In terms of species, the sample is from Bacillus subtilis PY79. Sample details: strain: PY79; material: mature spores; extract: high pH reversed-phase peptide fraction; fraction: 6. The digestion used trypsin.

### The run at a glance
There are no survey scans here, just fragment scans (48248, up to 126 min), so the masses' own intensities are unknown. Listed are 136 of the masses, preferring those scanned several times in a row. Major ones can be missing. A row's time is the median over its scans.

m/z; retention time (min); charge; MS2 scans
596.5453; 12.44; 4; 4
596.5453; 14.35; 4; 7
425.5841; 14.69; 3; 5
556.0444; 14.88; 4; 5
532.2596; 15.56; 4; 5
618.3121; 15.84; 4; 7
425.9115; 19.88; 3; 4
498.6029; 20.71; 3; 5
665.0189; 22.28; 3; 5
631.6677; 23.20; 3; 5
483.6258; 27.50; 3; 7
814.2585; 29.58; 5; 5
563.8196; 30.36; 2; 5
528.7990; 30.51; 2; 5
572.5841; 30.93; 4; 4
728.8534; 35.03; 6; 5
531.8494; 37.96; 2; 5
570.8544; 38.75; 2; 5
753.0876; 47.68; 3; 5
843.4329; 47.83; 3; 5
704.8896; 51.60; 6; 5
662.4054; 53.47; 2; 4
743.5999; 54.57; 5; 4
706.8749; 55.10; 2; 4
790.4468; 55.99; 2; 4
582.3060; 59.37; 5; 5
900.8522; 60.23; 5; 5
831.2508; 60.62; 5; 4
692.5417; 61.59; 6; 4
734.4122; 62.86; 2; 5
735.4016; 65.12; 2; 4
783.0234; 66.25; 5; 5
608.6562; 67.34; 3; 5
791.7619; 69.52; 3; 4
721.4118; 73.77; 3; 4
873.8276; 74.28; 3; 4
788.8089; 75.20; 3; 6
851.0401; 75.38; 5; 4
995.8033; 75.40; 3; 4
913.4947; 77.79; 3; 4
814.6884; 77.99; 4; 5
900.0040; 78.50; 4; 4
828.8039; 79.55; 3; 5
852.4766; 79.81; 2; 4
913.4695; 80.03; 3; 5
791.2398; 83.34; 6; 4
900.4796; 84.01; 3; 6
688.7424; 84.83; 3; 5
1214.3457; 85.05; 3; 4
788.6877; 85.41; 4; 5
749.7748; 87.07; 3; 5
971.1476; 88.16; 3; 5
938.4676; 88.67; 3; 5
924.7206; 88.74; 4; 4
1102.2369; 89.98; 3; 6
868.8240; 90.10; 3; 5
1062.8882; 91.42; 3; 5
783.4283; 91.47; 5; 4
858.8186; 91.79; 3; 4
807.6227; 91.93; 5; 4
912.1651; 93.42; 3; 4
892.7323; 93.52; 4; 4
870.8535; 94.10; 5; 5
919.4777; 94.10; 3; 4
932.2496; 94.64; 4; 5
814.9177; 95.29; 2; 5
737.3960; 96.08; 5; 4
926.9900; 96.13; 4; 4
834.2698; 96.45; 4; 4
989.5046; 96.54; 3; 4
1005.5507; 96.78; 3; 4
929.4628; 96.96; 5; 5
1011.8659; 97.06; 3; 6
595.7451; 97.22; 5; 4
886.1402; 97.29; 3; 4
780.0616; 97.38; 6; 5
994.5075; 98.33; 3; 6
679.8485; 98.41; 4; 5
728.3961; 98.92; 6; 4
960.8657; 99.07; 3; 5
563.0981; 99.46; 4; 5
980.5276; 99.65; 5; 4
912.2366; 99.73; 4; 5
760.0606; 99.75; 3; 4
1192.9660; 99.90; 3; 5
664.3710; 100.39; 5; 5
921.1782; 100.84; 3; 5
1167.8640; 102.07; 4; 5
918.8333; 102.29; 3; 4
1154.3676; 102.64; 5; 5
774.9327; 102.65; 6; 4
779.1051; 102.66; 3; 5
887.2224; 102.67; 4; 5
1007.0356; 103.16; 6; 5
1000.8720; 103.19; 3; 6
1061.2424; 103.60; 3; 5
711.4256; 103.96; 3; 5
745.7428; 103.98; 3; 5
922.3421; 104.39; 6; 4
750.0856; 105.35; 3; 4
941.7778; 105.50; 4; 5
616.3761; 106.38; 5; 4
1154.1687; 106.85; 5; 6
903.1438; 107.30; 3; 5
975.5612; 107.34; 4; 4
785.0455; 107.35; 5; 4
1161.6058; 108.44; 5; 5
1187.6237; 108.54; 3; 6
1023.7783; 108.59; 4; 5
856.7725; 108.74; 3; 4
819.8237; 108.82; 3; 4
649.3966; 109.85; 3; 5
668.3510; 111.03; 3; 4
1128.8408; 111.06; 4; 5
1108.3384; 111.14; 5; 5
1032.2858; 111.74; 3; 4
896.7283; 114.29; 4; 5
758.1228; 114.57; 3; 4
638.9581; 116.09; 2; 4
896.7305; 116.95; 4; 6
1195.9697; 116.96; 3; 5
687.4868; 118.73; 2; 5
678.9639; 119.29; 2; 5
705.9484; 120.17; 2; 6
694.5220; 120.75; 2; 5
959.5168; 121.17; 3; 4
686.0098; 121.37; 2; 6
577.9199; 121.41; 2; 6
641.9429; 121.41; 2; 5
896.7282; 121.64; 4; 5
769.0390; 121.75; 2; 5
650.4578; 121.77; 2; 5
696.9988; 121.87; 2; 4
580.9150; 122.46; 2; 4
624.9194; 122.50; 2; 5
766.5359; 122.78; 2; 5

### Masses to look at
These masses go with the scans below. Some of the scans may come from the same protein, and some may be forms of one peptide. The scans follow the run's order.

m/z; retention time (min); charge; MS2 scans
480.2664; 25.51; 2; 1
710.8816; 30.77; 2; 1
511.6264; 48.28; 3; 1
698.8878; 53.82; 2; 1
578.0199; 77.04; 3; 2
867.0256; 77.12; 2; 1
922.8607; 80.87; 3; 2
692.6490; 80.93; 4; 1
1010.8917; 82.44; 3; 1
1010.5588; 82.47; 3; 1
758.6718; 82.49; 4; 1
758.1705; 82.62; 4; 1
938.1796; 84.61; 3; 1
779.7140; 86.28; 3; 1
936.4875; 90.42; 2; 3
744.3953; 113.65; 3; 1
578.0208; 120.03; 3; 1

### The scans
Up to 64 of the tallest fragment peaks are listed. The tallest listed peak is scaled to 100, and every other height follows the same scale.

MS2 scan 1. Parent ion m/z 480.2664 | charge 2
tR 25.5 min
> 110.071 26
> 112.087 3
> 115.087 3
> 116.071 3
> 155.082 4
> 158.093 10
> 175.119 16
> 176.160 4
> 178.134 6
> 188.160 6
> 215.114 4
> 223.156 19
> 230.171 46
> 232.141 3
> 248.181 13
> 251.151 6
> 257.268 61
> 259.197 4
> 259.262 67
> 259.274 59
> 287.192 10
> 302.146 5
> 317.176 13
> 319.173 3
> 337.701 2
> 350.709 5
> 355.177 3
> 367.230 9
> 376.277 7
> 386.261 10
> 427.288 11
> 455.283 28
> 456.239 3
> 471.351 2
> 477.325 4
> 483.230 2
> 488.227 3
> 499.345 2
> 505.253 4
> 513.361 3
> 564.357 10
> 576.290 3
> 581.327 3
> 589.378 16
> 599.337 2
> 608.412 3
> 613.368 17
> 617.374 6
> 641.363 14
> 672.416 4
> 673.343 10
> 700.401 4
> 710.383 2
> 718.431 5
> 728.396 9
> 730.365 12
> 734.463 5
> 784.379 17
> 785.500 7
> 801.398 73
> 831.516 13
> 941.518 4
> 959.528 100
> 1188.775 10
Top hit: (tmt)-GPAWSGR
Certainty: very high
Annotated peaks: 959.528 = p; 230.171 = whole tag; 455.283 = b3; 613.368 = a4; 175.119 = y1; 641.363 = b4; 427.288 = a3; 673.343 = y6; 287.192 = b1; 158.093 = y1-NH3; 728.396 = b5; 302.146 = y3-NH3; 215.114 = y2-NH3; 259.197 = a1; 505.253 = y4; 700.401 = a5; 488.227 = y4-NH3; 319.173 = y3; 232.141 = y2; 576.290 = y5; 112.087 = immonium R-NH3; 710.383 = b5-H2O

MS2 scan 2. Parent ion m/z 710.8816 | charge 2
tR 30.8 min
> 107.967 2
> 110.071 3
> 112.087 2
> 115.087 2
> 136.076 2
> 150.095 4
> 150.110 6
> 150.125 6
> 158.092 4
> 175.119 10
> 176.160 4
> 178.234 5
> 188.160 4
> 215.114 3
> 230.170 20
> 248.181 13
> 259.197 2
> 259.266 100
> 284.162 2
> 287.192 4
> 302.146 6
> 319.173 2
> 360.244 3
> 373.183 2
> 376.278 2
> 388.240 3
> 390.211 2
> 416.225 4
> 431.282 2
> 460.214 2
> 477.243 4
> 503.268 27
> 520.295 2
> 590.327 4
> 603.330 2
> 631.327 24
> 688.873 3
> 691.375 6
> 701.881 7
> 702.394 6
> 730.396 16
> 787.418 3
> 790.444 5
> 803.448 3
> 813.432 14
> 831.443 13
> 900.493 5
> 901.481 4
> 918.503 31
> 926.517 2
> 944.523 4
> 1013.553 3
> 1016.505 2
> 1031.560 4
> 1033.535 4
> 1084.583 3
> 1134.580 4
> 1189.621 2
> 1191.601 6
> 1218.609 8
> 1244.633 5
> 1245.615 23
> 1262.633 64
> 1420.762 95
Top hit: (tmt)-GTDQVTLSASGR
Certainty: very high
Annotated peaks: 1420.762 = p; 918.503 = y9; 503.268 = b3; 631.327 = b4; 230.170 = whole tag; 730.396 = b5; 813.432 = b6-H2O; 831.443 = b6; 175.119 = y1; 701.881 = p-H2O++; 691.375 = y7; 302.146 = y3-NH3; 900.493 = y9-H2O; 790.444 = y8; 158.092 = y1-NH3; 901.481 = y9-NH3; 1031.560 = b8; 477.243 = y5; 287.192 = b1; 590.327 = y6; 944.523 = b7; 1033.535 = y10; 1134.580 = y11; 215.114 = y2-NH3; 1013.553 = b8-H2O; 388.240 = b2; 803.448 = a6; 360.244 = a2; 1084.583 = b9-H2O; 390.211 = y4; 259.197 = a1; 603.330 = a4; 319.173 = y3; 1189.621 = b10; 1016.505 = y10-NH3; 926.517 = b7-H2O; 112.087 = immonium R-NH3; 460.214 = y5-NH3; 373.183 = y4-NH3

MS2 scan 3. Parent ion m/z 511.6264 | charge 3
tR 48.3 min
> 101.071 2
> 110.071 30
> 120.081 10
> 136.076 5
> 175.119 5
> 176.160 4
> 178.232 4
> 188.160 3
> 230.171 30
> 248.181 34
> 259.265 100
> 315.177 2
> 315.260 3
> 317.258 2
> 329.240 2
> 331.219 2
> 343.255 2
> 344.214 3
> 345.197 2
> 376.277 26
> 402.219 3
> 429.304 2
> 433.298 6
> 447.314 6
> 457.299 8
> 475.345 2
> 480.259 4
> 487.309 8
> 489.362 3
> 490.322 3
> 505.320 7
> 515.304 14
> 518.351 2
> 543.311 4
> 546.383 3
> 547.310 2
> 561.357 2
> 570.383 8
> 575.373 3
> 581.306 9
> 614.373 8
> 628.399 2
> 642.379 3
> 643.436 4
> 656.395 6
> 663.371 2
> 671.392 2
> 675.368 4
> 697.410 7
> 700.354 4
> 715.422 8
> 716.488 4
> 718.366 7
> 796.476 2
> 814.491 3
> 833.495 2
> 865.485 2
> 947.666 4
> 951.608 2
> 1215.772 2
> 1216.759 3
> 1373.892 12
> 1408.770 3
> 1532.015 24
Top hit: (tmt)-DGIVTVHTAFSR selected as M+1
Certainty: high
Annotated peaks: 230.171 = whole tag; 110.071 = immonium H; 515.304 = b3; 120.081 = immonium F; 581.306 = y5; 715.422 = b5; 614.373 = b4; 487.309 = a3; 718.366 = y6; 697.410 = b5-H2O; 175.119 = y1; 480.259 = y4; 700.354 = y6-H2O; 402.219 = b2; 814.491 = b6; 345.197 = b1; 796.476 = b6-H2O

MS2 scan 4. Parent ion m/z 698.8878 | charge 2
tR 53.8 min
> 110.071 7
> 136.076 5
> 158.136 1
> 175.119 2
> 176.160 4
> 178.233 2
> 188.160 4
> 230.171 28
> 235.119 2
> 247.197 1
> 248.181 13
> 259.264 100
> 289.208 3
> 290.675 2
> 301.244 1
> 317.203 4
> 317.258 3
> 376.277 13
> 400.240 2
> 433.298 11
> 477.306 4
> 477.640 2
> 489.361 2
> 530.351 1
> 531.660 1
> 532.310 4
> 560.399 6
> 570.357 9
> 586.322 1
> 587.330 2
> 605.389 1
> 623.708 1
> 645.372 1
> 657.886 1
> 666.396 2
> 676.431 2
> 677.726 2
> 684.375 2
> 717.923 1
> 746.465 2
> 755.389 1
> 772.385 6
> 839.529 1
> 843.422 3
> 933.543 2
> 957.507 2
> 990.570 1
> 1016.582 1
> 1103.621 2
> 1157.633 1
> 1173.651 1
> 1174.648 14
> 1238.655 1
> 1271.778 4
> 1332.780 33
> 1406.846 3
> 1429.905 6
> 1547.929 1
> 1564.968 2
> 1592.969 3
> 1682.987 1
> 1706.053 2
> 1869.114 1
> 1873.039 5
Top hit: (tmt)-SM(ox)WADAIK(tmt) selected as M+1
Certainty: moderate
Other candidates: (tmt)-SMW(ox)ADAIK(tmt) selected as M+1 [very low]
Localization is not certain.
Annotated peaks, taking the likeliest candidate: 230.171 = whole tag; 376.277 = y1; 772.385 = b5-CH4SO; 560.399 = y3; 317.203 = b1; 843.422 = b6-CH4SO; 289.208 = a1; 746.465 = y5; 489.361 = y2; 587.330 = b3-CH4SO 13C; 666.396 = p-CH4SO++; 400.240 = b2-CH4SO; 586.322 = b3-CH4SO

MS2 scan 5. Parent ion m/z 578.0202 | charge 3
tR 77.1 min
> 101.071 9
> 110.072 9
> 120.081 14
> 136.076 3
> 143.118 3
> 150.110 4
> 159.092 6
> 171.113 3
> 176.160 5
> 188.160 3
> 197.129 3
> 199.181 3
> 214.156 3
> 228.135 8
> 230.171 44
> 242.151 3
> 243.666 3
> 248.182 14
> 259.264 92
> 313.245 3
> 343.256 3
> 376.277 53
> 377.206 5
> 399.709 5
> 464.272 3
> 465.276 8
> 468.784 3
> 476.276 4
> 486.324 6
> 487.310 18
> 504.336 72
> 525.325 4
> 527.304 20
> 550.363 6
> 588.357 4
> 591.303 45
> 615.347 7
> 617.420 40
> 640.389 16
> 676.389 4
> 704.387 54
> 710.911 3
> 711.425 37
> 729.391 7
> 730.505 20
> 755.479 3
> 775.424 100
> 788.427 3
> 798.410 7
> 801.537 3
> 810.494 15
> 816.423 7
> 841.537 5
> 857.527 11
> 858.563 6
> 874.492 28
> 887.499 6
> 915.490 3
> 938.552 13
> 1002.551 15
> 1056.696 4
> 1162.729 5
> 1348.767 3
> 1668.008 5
Top hit: (tmt)-M(ox)VDIAVQLIQK(tmt)
Certainty: very high
Annotated peaks: 775.424 = b5; 504.336 = y2; 704.387 = b4; 376.277 = y1; 591.303 = b3; 230.171 = whole tag; 617.420 = y3; 711.425 = b5-CH4SO; 874.492 = b6; 730.505 = y4; 527.304 = b3-CH4SO; 487.310 = y2-NH3; 640.389 = b4-CH4SO; 1002.551 = b7; 810.494 = b6-CH4SO; 938.552 = b7-CH4SO; 101.071 = immonium Q; 228.135 = int VQ; 858.563 = y5; 486.324 = y2-H2O; 841.537 = y5-NH3; 377.206 = b1; 476.276 = b2; 676.389 = a4; 214.156 = int QL-CO; 242.151 = int QL; 143.118 = int AV-CO; 171.113 = int AV

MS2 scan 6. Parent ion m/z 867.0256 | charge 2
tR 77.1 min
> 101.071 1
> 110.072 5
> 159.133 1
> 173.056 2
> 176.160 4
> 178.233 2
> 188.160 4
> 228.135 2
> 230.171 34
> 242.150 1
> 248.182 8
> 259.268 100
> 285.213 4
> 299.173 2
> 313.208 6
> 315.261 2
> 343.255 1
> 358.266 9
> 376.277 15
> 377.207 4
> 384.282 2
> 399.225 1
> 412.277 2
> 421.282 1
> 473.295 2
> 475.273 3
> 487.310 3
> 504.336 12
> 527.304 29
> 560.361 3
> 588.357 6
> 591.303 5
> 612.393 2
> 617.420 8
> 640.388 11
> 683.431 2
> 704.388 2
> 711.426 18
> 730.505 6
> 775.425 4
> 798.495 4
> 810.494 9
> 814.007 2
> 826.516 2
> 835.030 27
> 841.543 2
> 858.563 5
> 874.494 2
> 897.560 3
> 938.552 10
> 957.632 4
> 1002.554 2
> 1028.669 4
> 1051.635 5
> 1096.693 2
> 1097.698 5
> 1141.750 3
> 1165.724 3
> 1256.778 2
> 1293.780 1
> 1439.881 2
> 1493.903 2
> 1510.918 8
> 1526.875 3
Top hit: (tmt)-M(ox)VDIAVQLIQK(tmt) selected as M+1
Certainty: very high
Annotated peaks: 230.171 = whole tag; 527.304 = b3-CH4SO; 711.426 = b5-CH4SO; 376.277 = y1; 504.336 = y2; 640.388 = b4-CH4SO; 938.552 = b7-CH4SO; 810.494 = b6-CH4SO; 358.266 = y1-H2O; 617.420 = y3; 730.505 = y4; 1051.635 = b8-CH4SO; 858.563 = y5; 591.303 = b3; 377.207 = b1; 957.632 = y6; 1028.669 = y7; 775.425 = b5; 1141.750 = y8; 487.310 = y2-NH3; 412.277 = b2-CH4SO; 841.543 = y5-NH3; 704.388 = b4; 1002.554 = b7; 1256.778 = y9; 874.494 = b6; 101.071 = immonium Q

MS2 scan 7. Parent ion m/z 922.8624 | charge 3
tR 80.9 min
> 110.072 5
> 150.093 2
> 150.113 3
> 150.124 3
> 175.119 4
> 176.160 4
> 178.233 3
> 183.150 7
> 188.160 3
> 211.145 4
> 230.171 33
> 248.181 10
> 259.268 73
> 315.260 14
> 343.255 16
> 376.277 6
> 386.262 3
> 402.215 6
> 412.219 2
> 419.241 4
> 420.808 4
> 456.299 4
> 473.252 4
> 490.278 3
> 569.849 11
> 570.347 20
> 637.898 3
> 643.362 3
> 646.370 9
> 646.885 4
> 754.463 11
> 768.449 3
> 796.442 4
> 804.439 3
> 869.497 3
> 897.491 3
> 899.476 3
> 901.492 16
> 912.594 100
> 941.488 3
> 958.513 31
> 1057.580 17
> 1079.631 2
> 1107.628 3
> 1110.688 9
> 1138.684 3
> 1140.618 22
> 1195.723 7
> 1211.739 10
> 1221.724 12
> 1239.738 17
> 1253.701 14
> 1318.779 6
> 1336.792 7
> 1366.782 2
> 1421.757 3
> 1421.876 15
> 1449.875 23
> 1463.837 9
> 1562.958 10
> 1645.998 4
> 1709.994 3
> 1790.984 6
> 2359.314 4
Top hit: (tmt)-LPK(tmt)DPETPIIM(ox)VGPGTGVAPFR
Certainty: very high
Annotated peaks: 912.594 = b4; 230.171 = whole tag; 958.513 = y10; 1449.875 = b9; 1140.618 = y12-CH4SO; 570.347 = int PK(tmt)D; 1057.580 = y11; 1239.738 = b7; 343.255 = b1; 901.492 = y9; 1421.876 = a9; 315.260 = a1; 1253.701 = y13-CH4SO; 1221.724 = b7-H2O; 569.849 = b6++; 1562.958 = b10; 1211.739 = a7; 1110.688 = a6; 1463.837 = y15-CH4SO; 646.370 = y6; 183.150 = int PI-CO; 1336.792 = b8; 1318.779 = b8-H2O; 1790.984 = y18-CH4SO; 402.215 = y3-NH3; 211.145 = int PI; 419.241 = y3; 175.119 = y1; 1645.998 = b11-CH4SO; 796.442 = int PK(tmt)DPE; 473.252 = y4-NH3; 804.439 = y8; 941.488 = y10-NH3; 897.491 = int PK(tmt)DPET; 490.278 = y4; 1709.994 = b11; 1138.684 = b6; 1366.782 = y14-CH4SO; 412.219 = int PGTGV

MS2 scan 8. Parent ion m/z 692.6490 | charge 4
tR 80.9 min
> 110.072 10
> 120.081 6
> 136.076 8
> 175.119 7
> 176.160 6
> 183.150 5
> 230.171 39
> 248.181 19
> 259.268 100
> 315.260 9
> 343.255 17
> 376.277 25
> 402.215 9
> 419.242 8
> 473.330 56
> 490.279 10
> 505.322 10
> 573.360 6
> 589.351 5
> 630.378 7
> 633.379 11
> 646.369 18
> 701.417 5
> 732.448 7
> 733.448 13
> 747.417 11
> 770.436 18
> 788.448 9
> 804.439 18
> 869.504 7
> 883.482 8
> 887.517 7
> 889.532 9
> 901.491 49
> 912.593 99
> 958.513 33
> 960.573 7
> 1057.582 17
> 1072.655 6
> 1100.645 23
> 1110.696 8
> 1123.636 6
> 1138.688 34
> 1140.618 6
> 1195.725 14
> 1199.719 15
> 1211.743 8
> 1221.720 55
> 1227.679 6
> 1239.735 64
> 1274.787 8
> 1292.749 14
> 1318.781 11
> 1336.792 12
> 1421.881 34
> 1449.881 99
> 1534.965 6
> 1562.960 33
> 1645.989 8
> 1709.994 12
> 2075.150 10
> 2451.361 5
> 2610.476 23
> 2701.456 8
Top hit: (tmt)-LPK(tmt)DPETPIIM(ox)VGPGTGVAPFR selected as M+1
Certainty: very high
Annotated peaks: 912.593 = b4; 1449.881 = b9; 1239.735 = b7; 1221.720 = b7-H2O; 901.491 = y9; 230.171 = whole tag; 1421.881 = a9; 1138.688 = b6; 1562.960 = b10; 958.513 = y10; 646.369 = y6; 804.439 = y8; 343.255 = b1; 1057.582 = y11; 1336.792 = b8; 1709.994 = b11; 1318.781 = b8-H2O; 747.417 = y7; 490.279 = y4; 315.260 = a1; 402.215 = y3-NH3; 883.482 = y9-H2O; 419.242 = y3; 1211.743 = a7; 1645.989 = b11-CH4SO; 1110.696 = a6; 175.119 = y1; 1534.965 = a10; 120.081 = immonium F; 1140.618 = y12-CH4SO; 589.351 = y5

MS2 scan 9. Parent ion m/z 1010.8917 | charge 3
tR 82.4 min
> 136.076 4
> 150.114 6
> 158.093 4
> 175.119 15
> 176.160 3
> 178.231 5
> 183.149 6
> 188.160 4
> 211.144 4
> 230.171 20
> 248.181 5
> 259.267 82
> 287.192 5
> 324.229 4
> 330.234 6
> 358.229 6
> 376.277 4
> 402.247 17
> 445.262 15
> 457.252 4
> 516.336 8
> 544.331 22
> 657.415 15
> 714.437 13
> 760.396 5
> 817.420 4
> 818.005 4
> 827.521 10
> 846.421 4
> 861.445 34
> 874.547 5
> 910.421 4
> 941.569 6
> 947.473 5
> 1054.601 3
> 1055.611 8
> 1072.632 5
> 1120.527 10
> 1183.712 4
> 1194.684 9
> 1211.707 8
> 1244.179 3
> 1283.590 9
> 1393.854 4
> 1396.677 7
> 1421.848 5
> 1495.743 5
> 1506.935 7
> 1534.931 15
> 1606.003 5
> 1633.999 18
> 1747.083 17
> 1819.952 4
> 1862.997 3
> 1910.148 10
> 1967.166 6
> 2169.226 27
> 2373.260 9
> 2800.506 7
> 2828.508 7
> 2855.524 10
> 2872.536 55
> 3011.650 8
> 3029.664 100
Top hit: (tmt)-GASVIGLNNRPLLVLYGSDTGTAEGVAR selected as M+1
Certainty: very high
Annotated peaks: 3029.664 = p; 861.445 = y9; 2169.226 = b19; 544.331 = b4; 230.171 = whole tag; 1633.999 = b14; 1747.083 = b15; 402.247 = y4; 445.262 = b3; 657.415 = b5; 1534.931 = b13; 175.119 = y1; 714.437 = b6; 827.521 = b7; 1910.148 = b16; 1120.527 = y12; 1194.684 = b10-NH3; 2373.260 = y23; 1283.590 = y13; 1055.611 = b9; 516.336 = a4; 1211.707 = b10; 1396.677 = y14; 1506.935 = a13; 1967.166 = b17; 941.569 = b8; 330.234 = a2; 183.149 = int PL-CO; 358.229 = b2; 1495.743 = y15; 760.396 = y8; 287.192 = b1; 1606.003 = a14; 1421.848 = b12; 324.229 = int PLL; 1183.712 = a10; 136.076 = immonium Y; 158.093 = y1-NH3; 1393.854 = a12; 211.144 = int PL

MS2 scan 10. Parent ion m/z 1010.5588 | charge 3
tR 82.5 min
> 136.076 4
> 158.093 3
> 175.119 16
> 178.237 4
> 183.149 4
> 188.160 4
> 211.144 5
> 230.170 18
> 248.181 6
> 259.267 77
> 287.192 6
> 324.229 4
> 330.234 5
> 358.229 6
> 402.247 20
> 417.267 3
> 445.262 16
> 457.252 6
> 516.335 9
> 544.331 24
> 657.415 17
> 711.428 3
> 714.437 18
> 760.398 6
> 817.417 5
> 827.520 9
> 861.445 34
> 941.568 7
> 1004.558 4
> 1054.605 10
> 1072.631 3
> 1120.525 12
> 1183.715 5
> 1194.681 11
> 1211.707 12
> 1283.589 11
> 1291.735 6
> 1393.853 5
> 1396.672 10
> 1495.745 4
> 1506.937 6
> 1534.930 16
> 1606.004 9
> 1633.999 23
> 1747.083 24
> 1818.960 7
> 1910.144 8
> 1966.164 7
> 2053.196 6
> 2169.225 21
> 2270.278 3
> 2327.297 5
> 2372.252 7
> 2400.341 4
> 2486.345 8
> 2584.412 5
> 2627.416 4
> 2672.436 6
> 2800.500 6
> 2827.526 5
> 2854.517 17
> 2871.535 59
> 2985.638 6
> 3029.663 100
Top hit: (tmt)-GASVIGLNNRPLLVLYGSDTGTAEGVAR
Certainty: very high
Annotated peaks: 3029.663 = p; 861.445 = y9; 1747.083 = b15; 544.331 = b4; 1633.999 = b14; 2169.225 = b19; 402.247 = y4; 230.170 = whole tag; 714.437 = b6; 657.415 = b5; 1534.930 = b13; 445.262 = b3; 175.119 = y1; 1211.707 = b10; 1120.525 = y12; 1283.589 = y13; 1194.681 = b10-NH3; 1396.672 = y14; 827.520 = b7; 516.335 = a4; 1606.004 = a14; 1910.144 = b16; 2486.345 = y24; 941.568 = b8; 1818.960 = y18; 287.192 = b1; 760.398 = y8; 1506.937 = a13; 358.229 = b2; 2672.436 = y26; 1291.735 = b11-NH3; 330.234 = a2; 211.144 = int PL; 1183.715 = a10; 2327.297 = b21; 183.149 = int PL-CO; 1495.745 = y15; 1004.558 = p-H2O+++; 324.229 = int PLL; 136.076 = immonium Y; 158.093 = y1-NH3; 417.267 = a3; 2270.278 = b20; 711.428 = b12++

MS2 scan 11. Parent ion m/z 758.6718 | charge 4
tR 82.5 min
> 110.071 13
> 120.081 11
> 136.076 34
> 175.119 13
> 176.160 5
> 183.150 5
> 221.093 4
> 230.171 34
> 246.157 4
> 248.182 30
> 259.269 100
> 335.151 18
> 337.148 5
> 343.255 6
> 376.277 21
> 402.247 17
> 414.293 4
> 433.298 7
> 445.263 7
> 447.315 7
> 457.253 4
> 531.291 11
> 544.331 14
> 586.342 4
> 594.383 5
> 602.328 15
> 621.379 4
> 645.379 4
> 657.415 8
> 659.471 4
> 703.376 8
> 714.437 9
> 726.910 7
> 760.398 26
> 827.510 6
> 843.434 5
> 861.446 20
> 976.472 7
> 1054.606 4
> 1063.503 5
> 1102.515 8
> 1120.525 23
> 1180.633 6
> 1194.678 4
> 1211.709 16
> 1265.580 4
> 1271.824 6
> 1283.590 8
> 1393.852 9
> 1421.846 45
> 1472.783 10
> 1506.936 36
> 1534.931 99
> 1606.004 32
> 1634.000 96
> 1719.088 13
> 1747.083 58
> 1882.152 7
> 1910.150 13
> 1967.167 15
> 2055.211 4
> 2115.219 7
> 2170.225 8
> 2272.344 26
Top hit: (tmt)-GASVIGLNNRPLLVLYGSDTGTAEGVAR selected as M+2
Certainty: very high
Annotated peaks: 1534.931 = b13; 1634.000 = b14; 1747.083 = b15; 1421.846 = b12; 1506.936 = a13; 230.171 = whole tag; 136.076 = immonium Y; 1606.004 = a14; 760.398 = y8; 1120.525 = y12; 861.446 = y9; 402.247 = y4; 1211.709 = b10; 1967.167 = b17; 602.328 = y6; 544.331 = b4; 1719.088 = a15; 175.119 = y1; 1910.150 = b16; 531.291 = y5; 1393.852 = a12; 714.437 = b6; 657.415 = b5; 1102.515 = y12-H2O; 703.376 = y7; 1283.590 = y13; 1882.152 = a16; 976.472 = y10; 445.263 = b3; 1063.503 = y11; 843.434 = y9-H2O; 246.157 = y2; 1265.580 = y13-H2O; 1194.678 = b10-NH3; 221.093 = int YG

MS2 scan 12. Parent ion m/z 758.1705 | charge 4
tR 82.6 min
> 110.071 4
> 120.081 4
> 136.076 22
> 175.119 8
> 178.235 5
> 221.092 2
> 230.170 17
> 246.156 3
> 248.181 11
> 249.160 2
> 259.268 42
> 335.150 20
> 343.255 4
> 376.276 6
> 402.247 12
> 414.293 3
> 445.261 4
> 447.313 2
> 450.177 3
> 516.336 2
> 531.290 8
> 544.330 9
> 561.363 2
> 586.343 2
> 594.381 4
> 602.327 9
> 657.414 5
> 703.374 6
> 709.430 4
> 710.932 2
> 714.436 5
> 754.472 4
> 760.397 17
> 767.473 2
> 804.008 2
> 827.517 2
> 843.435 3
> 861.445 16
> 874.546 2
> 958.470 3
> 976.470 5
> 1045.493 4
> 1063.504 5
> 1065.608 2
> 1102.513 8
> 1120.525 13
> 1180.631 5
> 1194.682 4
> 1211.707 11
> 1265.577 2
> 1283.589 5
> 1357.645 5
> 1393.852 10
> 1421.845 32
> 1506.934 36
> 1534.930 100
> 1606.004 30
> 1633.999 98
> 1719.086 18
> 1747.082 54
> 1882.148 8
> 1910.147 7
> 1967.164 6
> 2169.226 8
Same neutral mass as scan 10, at another charge and at about the same time. Recurring here: scan 10's b16, b19, y1, y4, y8, y9, y12 and y13.
Top hit: (tmt)-GASVIGLNNRPLLVLYGSDTGTAEGVAR
Certainty: very high
Annotated peaks: 1534.930 = b13; 1633.999 = b14; 1747.082 = b15; 1506.934 = a13; 1421.845 = b12; 1606.004 = a14; 136.076 = immonium Y; 1719.086 = a15; 760.397 = y8; 230.170 = whole tag; 861.445 = y9; 1120.525 = y12; 402.247 = y4; 1211.707 = b10; 1393.852 = a12; 544.330 = b4; 602.327 = y6; 2169.226 = b19; 1882.148 = a16; 531.290 = y5; 175.119 = y1; 1102.513 = y12-H2O; 1910.147 = b16; 1967.164 = b17; 703.374 = y7; 976.470 = y10; 714.436 = b6; 657.414 = b5; 1283.589 = y13; 1063.504 = y11; 1194.682 = b10-NH3; 445.261 = b3; 1045.493 = y11-H2O; 843.435 = y9-H2O; 246.156 = y2; 827.517 = b7; 221.092 = int YG; 516.336 = a4; 1265.577 = y13-H2O

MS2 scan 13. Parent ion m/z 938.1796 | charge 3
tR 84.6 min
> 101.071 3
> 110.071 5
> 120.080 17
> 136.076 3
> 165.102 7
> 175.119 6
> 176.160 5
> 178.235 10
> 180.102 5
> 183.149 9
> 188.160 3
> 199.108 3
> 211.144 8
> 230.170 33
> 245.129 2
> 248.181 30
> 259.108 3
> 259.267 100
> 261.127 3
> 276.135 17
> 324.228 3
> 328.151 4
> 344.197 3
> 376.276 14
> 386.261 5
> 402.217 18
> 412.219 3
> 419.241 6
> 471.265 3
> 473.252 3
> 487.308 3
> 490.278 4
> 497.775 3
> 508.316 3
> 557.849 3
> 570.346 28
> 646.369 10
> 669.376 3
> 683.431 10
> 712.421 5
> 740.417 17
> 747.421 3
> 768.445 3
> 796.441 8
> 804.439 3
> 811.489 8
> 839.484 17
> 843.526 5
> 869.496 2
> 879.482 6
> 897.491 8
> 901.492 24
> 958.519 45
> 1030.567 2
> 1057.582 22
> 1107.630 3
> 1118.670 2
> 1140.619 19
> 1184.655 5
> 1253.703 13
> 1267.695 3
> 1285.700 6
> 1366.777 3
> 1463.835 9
Compared with scan 7, this peptide measures about 45.95 Da heavier. Shared peaks include scan 7's y1, y3, y4, y6, y8, y9, y10 and y11. Shifted by that mass: that scan's b6 to 1184.655 (b8 here), b7 to 1285.700 (b9 here).
Top hit: FQLPK(tmt)DPETPIIM(ox)VGPGTGVAPFR
Certainty: very high
Annotated peaks: 958.519 = y10; 230.170 = whole tag; 570.346 = int PK(tmt)D; 901.492 = y9; 1057.582 = y11; 1140.619 = y12-CH4SO; 402.217 = y3-NH3; 276.135 = b2; 120.080 = immonium F; 1253.703 = y13-CH4SO; 646.369 = y6; 683.431 = int LPK(tmt)D; 1463.835 = y15-CH4SO; 897.491 = int PK(tmt)DPET; 796.441 = int PK(tmt)DPE; 175.119 = y1; 1285.700 = b9; 419.241 = y3; 1184.655 = b8; 843.526 = b5; 490.278 = y4; 328.151 = int PET; 804.439 = y8; 324.228 = int PII; 259.108 = b2-NH3; 101.071 = immonium Q; 1267.695 = b9-H2O; 412.219 = int PGTGV; 471.265 = b6-NH3++; 473.252 = y4-NH3; 747.421 = y7

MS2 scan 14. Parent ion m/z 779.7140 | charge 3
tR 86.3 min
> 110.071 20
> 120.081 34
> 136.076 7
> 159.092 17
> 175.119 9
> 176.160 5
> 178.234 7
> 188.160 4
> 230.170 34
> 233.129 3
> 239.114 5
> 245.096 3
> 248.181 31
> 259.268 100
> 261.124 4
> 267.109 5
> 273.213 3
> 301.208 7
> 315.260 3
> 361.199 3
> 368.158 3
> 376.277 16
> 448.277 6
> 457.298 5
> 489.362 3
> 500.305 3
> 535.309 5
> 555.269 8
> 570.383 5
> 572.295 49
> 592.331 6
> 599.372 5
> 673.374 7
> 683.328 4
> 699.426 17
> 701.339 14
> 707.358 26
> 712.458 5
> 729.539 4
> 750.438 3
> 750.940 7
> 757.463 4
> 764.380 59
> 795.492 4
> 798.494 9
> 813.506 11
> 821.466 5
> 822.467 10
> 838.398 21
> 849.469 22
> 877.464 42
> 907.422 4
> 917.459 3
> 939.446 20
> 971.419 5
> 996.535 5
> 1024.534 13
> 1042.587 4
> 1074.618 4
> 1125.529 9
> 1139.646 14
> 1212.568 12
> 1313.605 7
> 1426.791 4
Top hit: (tmt)-AFSGDGLFTSWTHEPNWR
Certainty: very high
Annotated peaks: 764.380 = b6; 572.295 = y4; 877.464 = b7; 230.170 = whole tag; 120.081 = immonium F; 707.358 = b5; 849.469 = a7; 838.398 = y6; 110.071 = immonium H; 939.446 = y7; 159.092 = immonium W; 701.339 = y5; 1024.534 = b8; 1212.568 = y9; 1125.529 = y8; 175.119 = y1; 555.269 = y4-NH3; 301.208 = b1; 1313.605 = y10; 592.331 = b4; 448.277 = b2; 239.114 = int TH; 535.309 = b3; 267.109 = int HE; 996.535 = a8; 683.328 = y5-H2O; 368.158 = int THE; 273.213 = a1; 361.199 = y2
Probably co-isolated: (tmt)-NLIEVPM(ox)VGTTIPHEIIGR (3+, m/z 778.77): 457.298 = b2; 570.383 = b3; 699.426 = b4; 798.494 = b5; 821.466 = y7; 1042.587 = b7

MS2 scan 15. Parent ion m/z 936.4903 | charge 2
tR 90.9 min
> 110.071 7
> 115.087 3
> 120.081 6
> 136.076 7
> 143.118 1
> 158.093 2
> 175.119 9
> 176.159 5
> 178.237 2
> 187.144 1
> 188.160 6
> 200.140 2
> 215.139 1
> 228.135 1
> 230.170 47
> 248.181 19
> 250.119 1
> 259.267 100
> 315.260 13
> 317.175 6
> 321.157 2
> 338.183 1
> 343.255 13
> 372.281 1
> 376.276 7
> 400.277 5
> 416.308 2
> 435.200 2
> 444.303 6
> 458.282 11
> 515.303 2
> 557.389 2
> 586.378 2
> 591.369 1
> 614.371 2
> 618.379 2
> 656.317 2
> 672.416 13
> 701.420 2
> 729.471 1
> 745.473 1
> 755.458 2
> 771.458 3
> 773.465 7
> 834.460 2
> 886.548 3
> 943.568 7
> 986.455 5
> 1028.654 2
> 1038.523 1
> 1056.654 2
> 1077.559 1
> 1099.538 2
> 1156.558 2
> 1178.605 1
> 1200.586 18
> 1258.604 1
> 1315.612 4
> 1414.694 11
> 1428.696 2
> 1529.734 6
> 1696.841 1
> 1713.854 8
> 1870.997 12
Top hit: (tmt)-LTLDTIGLC(cam)GFNYR
Certainty: high
Annotated peaks: 230.170 = whole tag; 1200.586 = y10; 672.416 = b4; 343.255 = b1; 315.260 = a1; 175.119 = y1; 773.465 = b5; 943.568 = b7; 136.076 = immonium Y; 1529.734 = y13; 444.303 = b2; 120.081 = immonium F; 986.455 = y8; 1315.612 = y11; 886.548 = b6; 1428.696 = y12; 1099.538 = y9; 158.093 = y1-NH3; 755.458 = b5-H2O; 1056.654 = b8; 557.389 = b3; 656.317 = y5; 435.200 = y3-NH3; 416.308 = a2; 321.157 = y2-NH3; 1028.654 = a8; 338.183 = y2
Probably co-isolated: (tmt)-IDGVYGWGTYWAVR (2+, m/z 936.49): 458.282 = b2; 515.303 = b3; 614.371 = b4; 834.460 = b6; 1038.523 = y8; 1077.559 = b8; 1178.605 = b9; 1258.604 = y10; 1414.694 = y12

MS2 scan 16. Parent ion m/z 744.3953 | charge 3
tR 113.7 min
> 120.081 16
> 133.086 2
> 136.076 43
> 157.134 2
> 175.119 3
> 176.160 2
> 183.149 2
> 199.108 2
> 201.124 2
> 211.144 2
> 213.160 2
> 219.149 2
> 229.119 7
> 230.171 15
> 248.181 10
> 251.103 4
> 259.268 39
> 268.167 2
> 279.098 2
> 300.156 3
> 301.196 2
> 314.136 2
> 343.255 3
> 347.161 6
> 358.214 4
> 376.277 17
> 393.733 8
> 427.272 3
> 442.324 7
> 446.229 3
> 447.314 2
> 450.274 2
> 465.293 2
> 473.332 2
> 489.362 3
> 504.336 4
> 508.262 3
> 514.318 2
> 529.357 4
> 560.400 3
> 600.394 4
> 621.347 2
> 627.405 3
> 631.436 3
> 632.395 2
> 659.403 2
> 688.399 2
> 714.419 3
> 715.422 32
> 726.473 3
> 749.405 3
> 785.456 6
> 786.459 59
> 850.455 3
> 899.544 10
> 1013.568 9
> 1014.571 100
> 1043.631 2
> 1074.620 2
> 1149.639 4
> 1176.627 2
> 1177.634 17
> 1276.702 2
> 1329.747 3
Top hit: (tmt)-YDIQTMFSLVDSIIAER selected as M+1
Certainty: very low
Annotated peaks: 136.076 = immonium Y; 120.081 = immonium F; 230.171 = whole tag; 749.405 = b4; 508.262 = b2; 850.455 = b5; 175.119 = y1; 688.399 = y6; 621.347 = b3

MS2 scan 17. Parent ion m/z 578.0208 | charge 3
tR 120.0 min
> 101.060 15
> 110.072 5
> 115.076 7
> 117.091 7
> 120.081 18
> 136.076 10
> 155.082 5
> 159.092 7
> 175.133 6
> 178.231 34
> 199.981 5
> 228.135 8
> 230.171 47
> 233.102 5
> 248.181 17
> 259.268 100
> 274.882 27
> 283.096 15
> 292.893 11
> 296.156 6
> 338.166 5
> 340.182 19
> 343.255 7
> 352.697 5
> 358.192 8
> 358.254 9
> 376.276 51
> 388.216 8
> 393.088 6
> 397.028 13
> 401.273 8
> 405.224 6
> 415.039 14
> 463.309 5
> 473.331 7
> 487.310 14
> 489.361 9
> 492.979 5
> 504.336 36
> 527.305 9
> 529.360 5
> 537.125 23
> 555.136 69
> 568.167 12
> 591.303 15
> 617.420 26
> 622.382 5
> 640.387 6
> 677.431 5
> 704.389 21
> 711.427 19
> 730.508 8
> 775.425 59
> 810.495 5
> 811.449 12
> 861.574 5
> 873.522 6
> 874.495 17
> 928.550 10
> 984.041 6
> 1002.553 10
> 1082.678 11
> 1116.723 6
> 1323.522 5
The same precursor as scan 5, but 43 min later. Recurring here: scan 5's b4, b5, b6, b7, y1, y2, y3 and y4.
Top hit: (tmt)-M(ox)VDIAVQLIQK(tmt)
Certainty: very high
Annotated peaks: 775.425 = b5; 376.276 = y1; 230.171 = whole tag; 504.336 = y2; 617.420 = y3; 704.389 = b4; 711.427 = b5-CH4SO; 874.495 = b6; 591.303 = b3; 487.310 = y2-NH3; 1002.553 = b7; 527.305 = b3-CH4SO; 730.508 = y4; 640.387 = b4-CH4SO; 810.495 = b6-CH4SO

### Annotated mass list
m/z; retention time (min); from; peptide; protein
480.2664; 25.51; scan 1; (tmt)-GPAWSGR; cypD
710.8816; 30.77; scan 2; (tmt)-GTDQVTLSASGR; cypD
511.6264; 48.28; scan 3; (tmt)-DGIVTVHTAFSR selected as M+1; cypD
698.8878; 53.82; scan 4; (tmt)-SM(ox)WADAIK(tmt) selected as M+1 (uncertain); cypD, if the peptide is right
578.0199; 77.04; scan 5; (tmt)-M(ox)VDIAVQLIQK(tmt); cypD
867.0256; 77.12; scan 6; (tmt)-M(ox)VDIAVQLIQK(tmt) selected as M+1; cypD
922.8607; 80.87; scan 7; (tmt)-LPK(tmt)DPETPIIM(ox)VGPGTGVAPFR; cypD (or a close relative)
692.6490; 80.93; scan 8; (tmt)-LPK(tmt)DPETPIIM(ox)VGPGTGVAPFR selected as M+1; cypD (or a close relative)
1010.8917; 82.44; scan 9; (tmt)-GASVIGLNNRPLLVLYGSDTGTAEGVAR selected as M+1; cypD
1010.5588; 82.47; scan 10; (tmt)-GASVIGLNNRPLLVLYGSDTGTAEGVAR; cypD
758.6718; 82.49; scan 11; (tmt)-GASVIGLNNRPLLVLYGSDTGTAEGVAR selected as M+2; cypD
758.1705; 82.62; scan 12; (tmt)-GASVIGLNNRPLLVLYGSDTGTAEGVAR; cypD
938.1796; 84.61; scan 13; FQLPK(tmt)DPETPIIM(ox)VGPGTGVAPFR; cypD
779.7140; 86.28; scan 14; (tmt)-AFSGDGLFTSWTHEPNWR; cypD
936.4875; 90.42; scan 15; (tmt)-LTLDTIGLC(cam)GFNYR; cypD (or a close relative)
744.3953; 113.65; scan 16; (tmt)-YDIQTMFSLVDSIIAER selected as M+1 (only a guess); cypD, if the peptide is right
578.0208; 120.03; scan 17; (tmt)-M(ox)VDIAVQLIQK(tmt); cypD

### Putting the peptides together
- Scans 1, 2, 3, 5, 6, 7, 8, 9, 10, 11, 12, 13, 14, 15 and 17: 9 peptides of Bifunctional cytochrome P450/NADPH--P450 reductase 1 (cypD, O08394). These scans cover residues 82-99, 121-131, 150-163, 482-509, 734-745, 864-870, 901-924 and 967-978 of its 1061 residues. 2 of the peptides could also come from a close relative. Scans 4 and 16 may belong here too.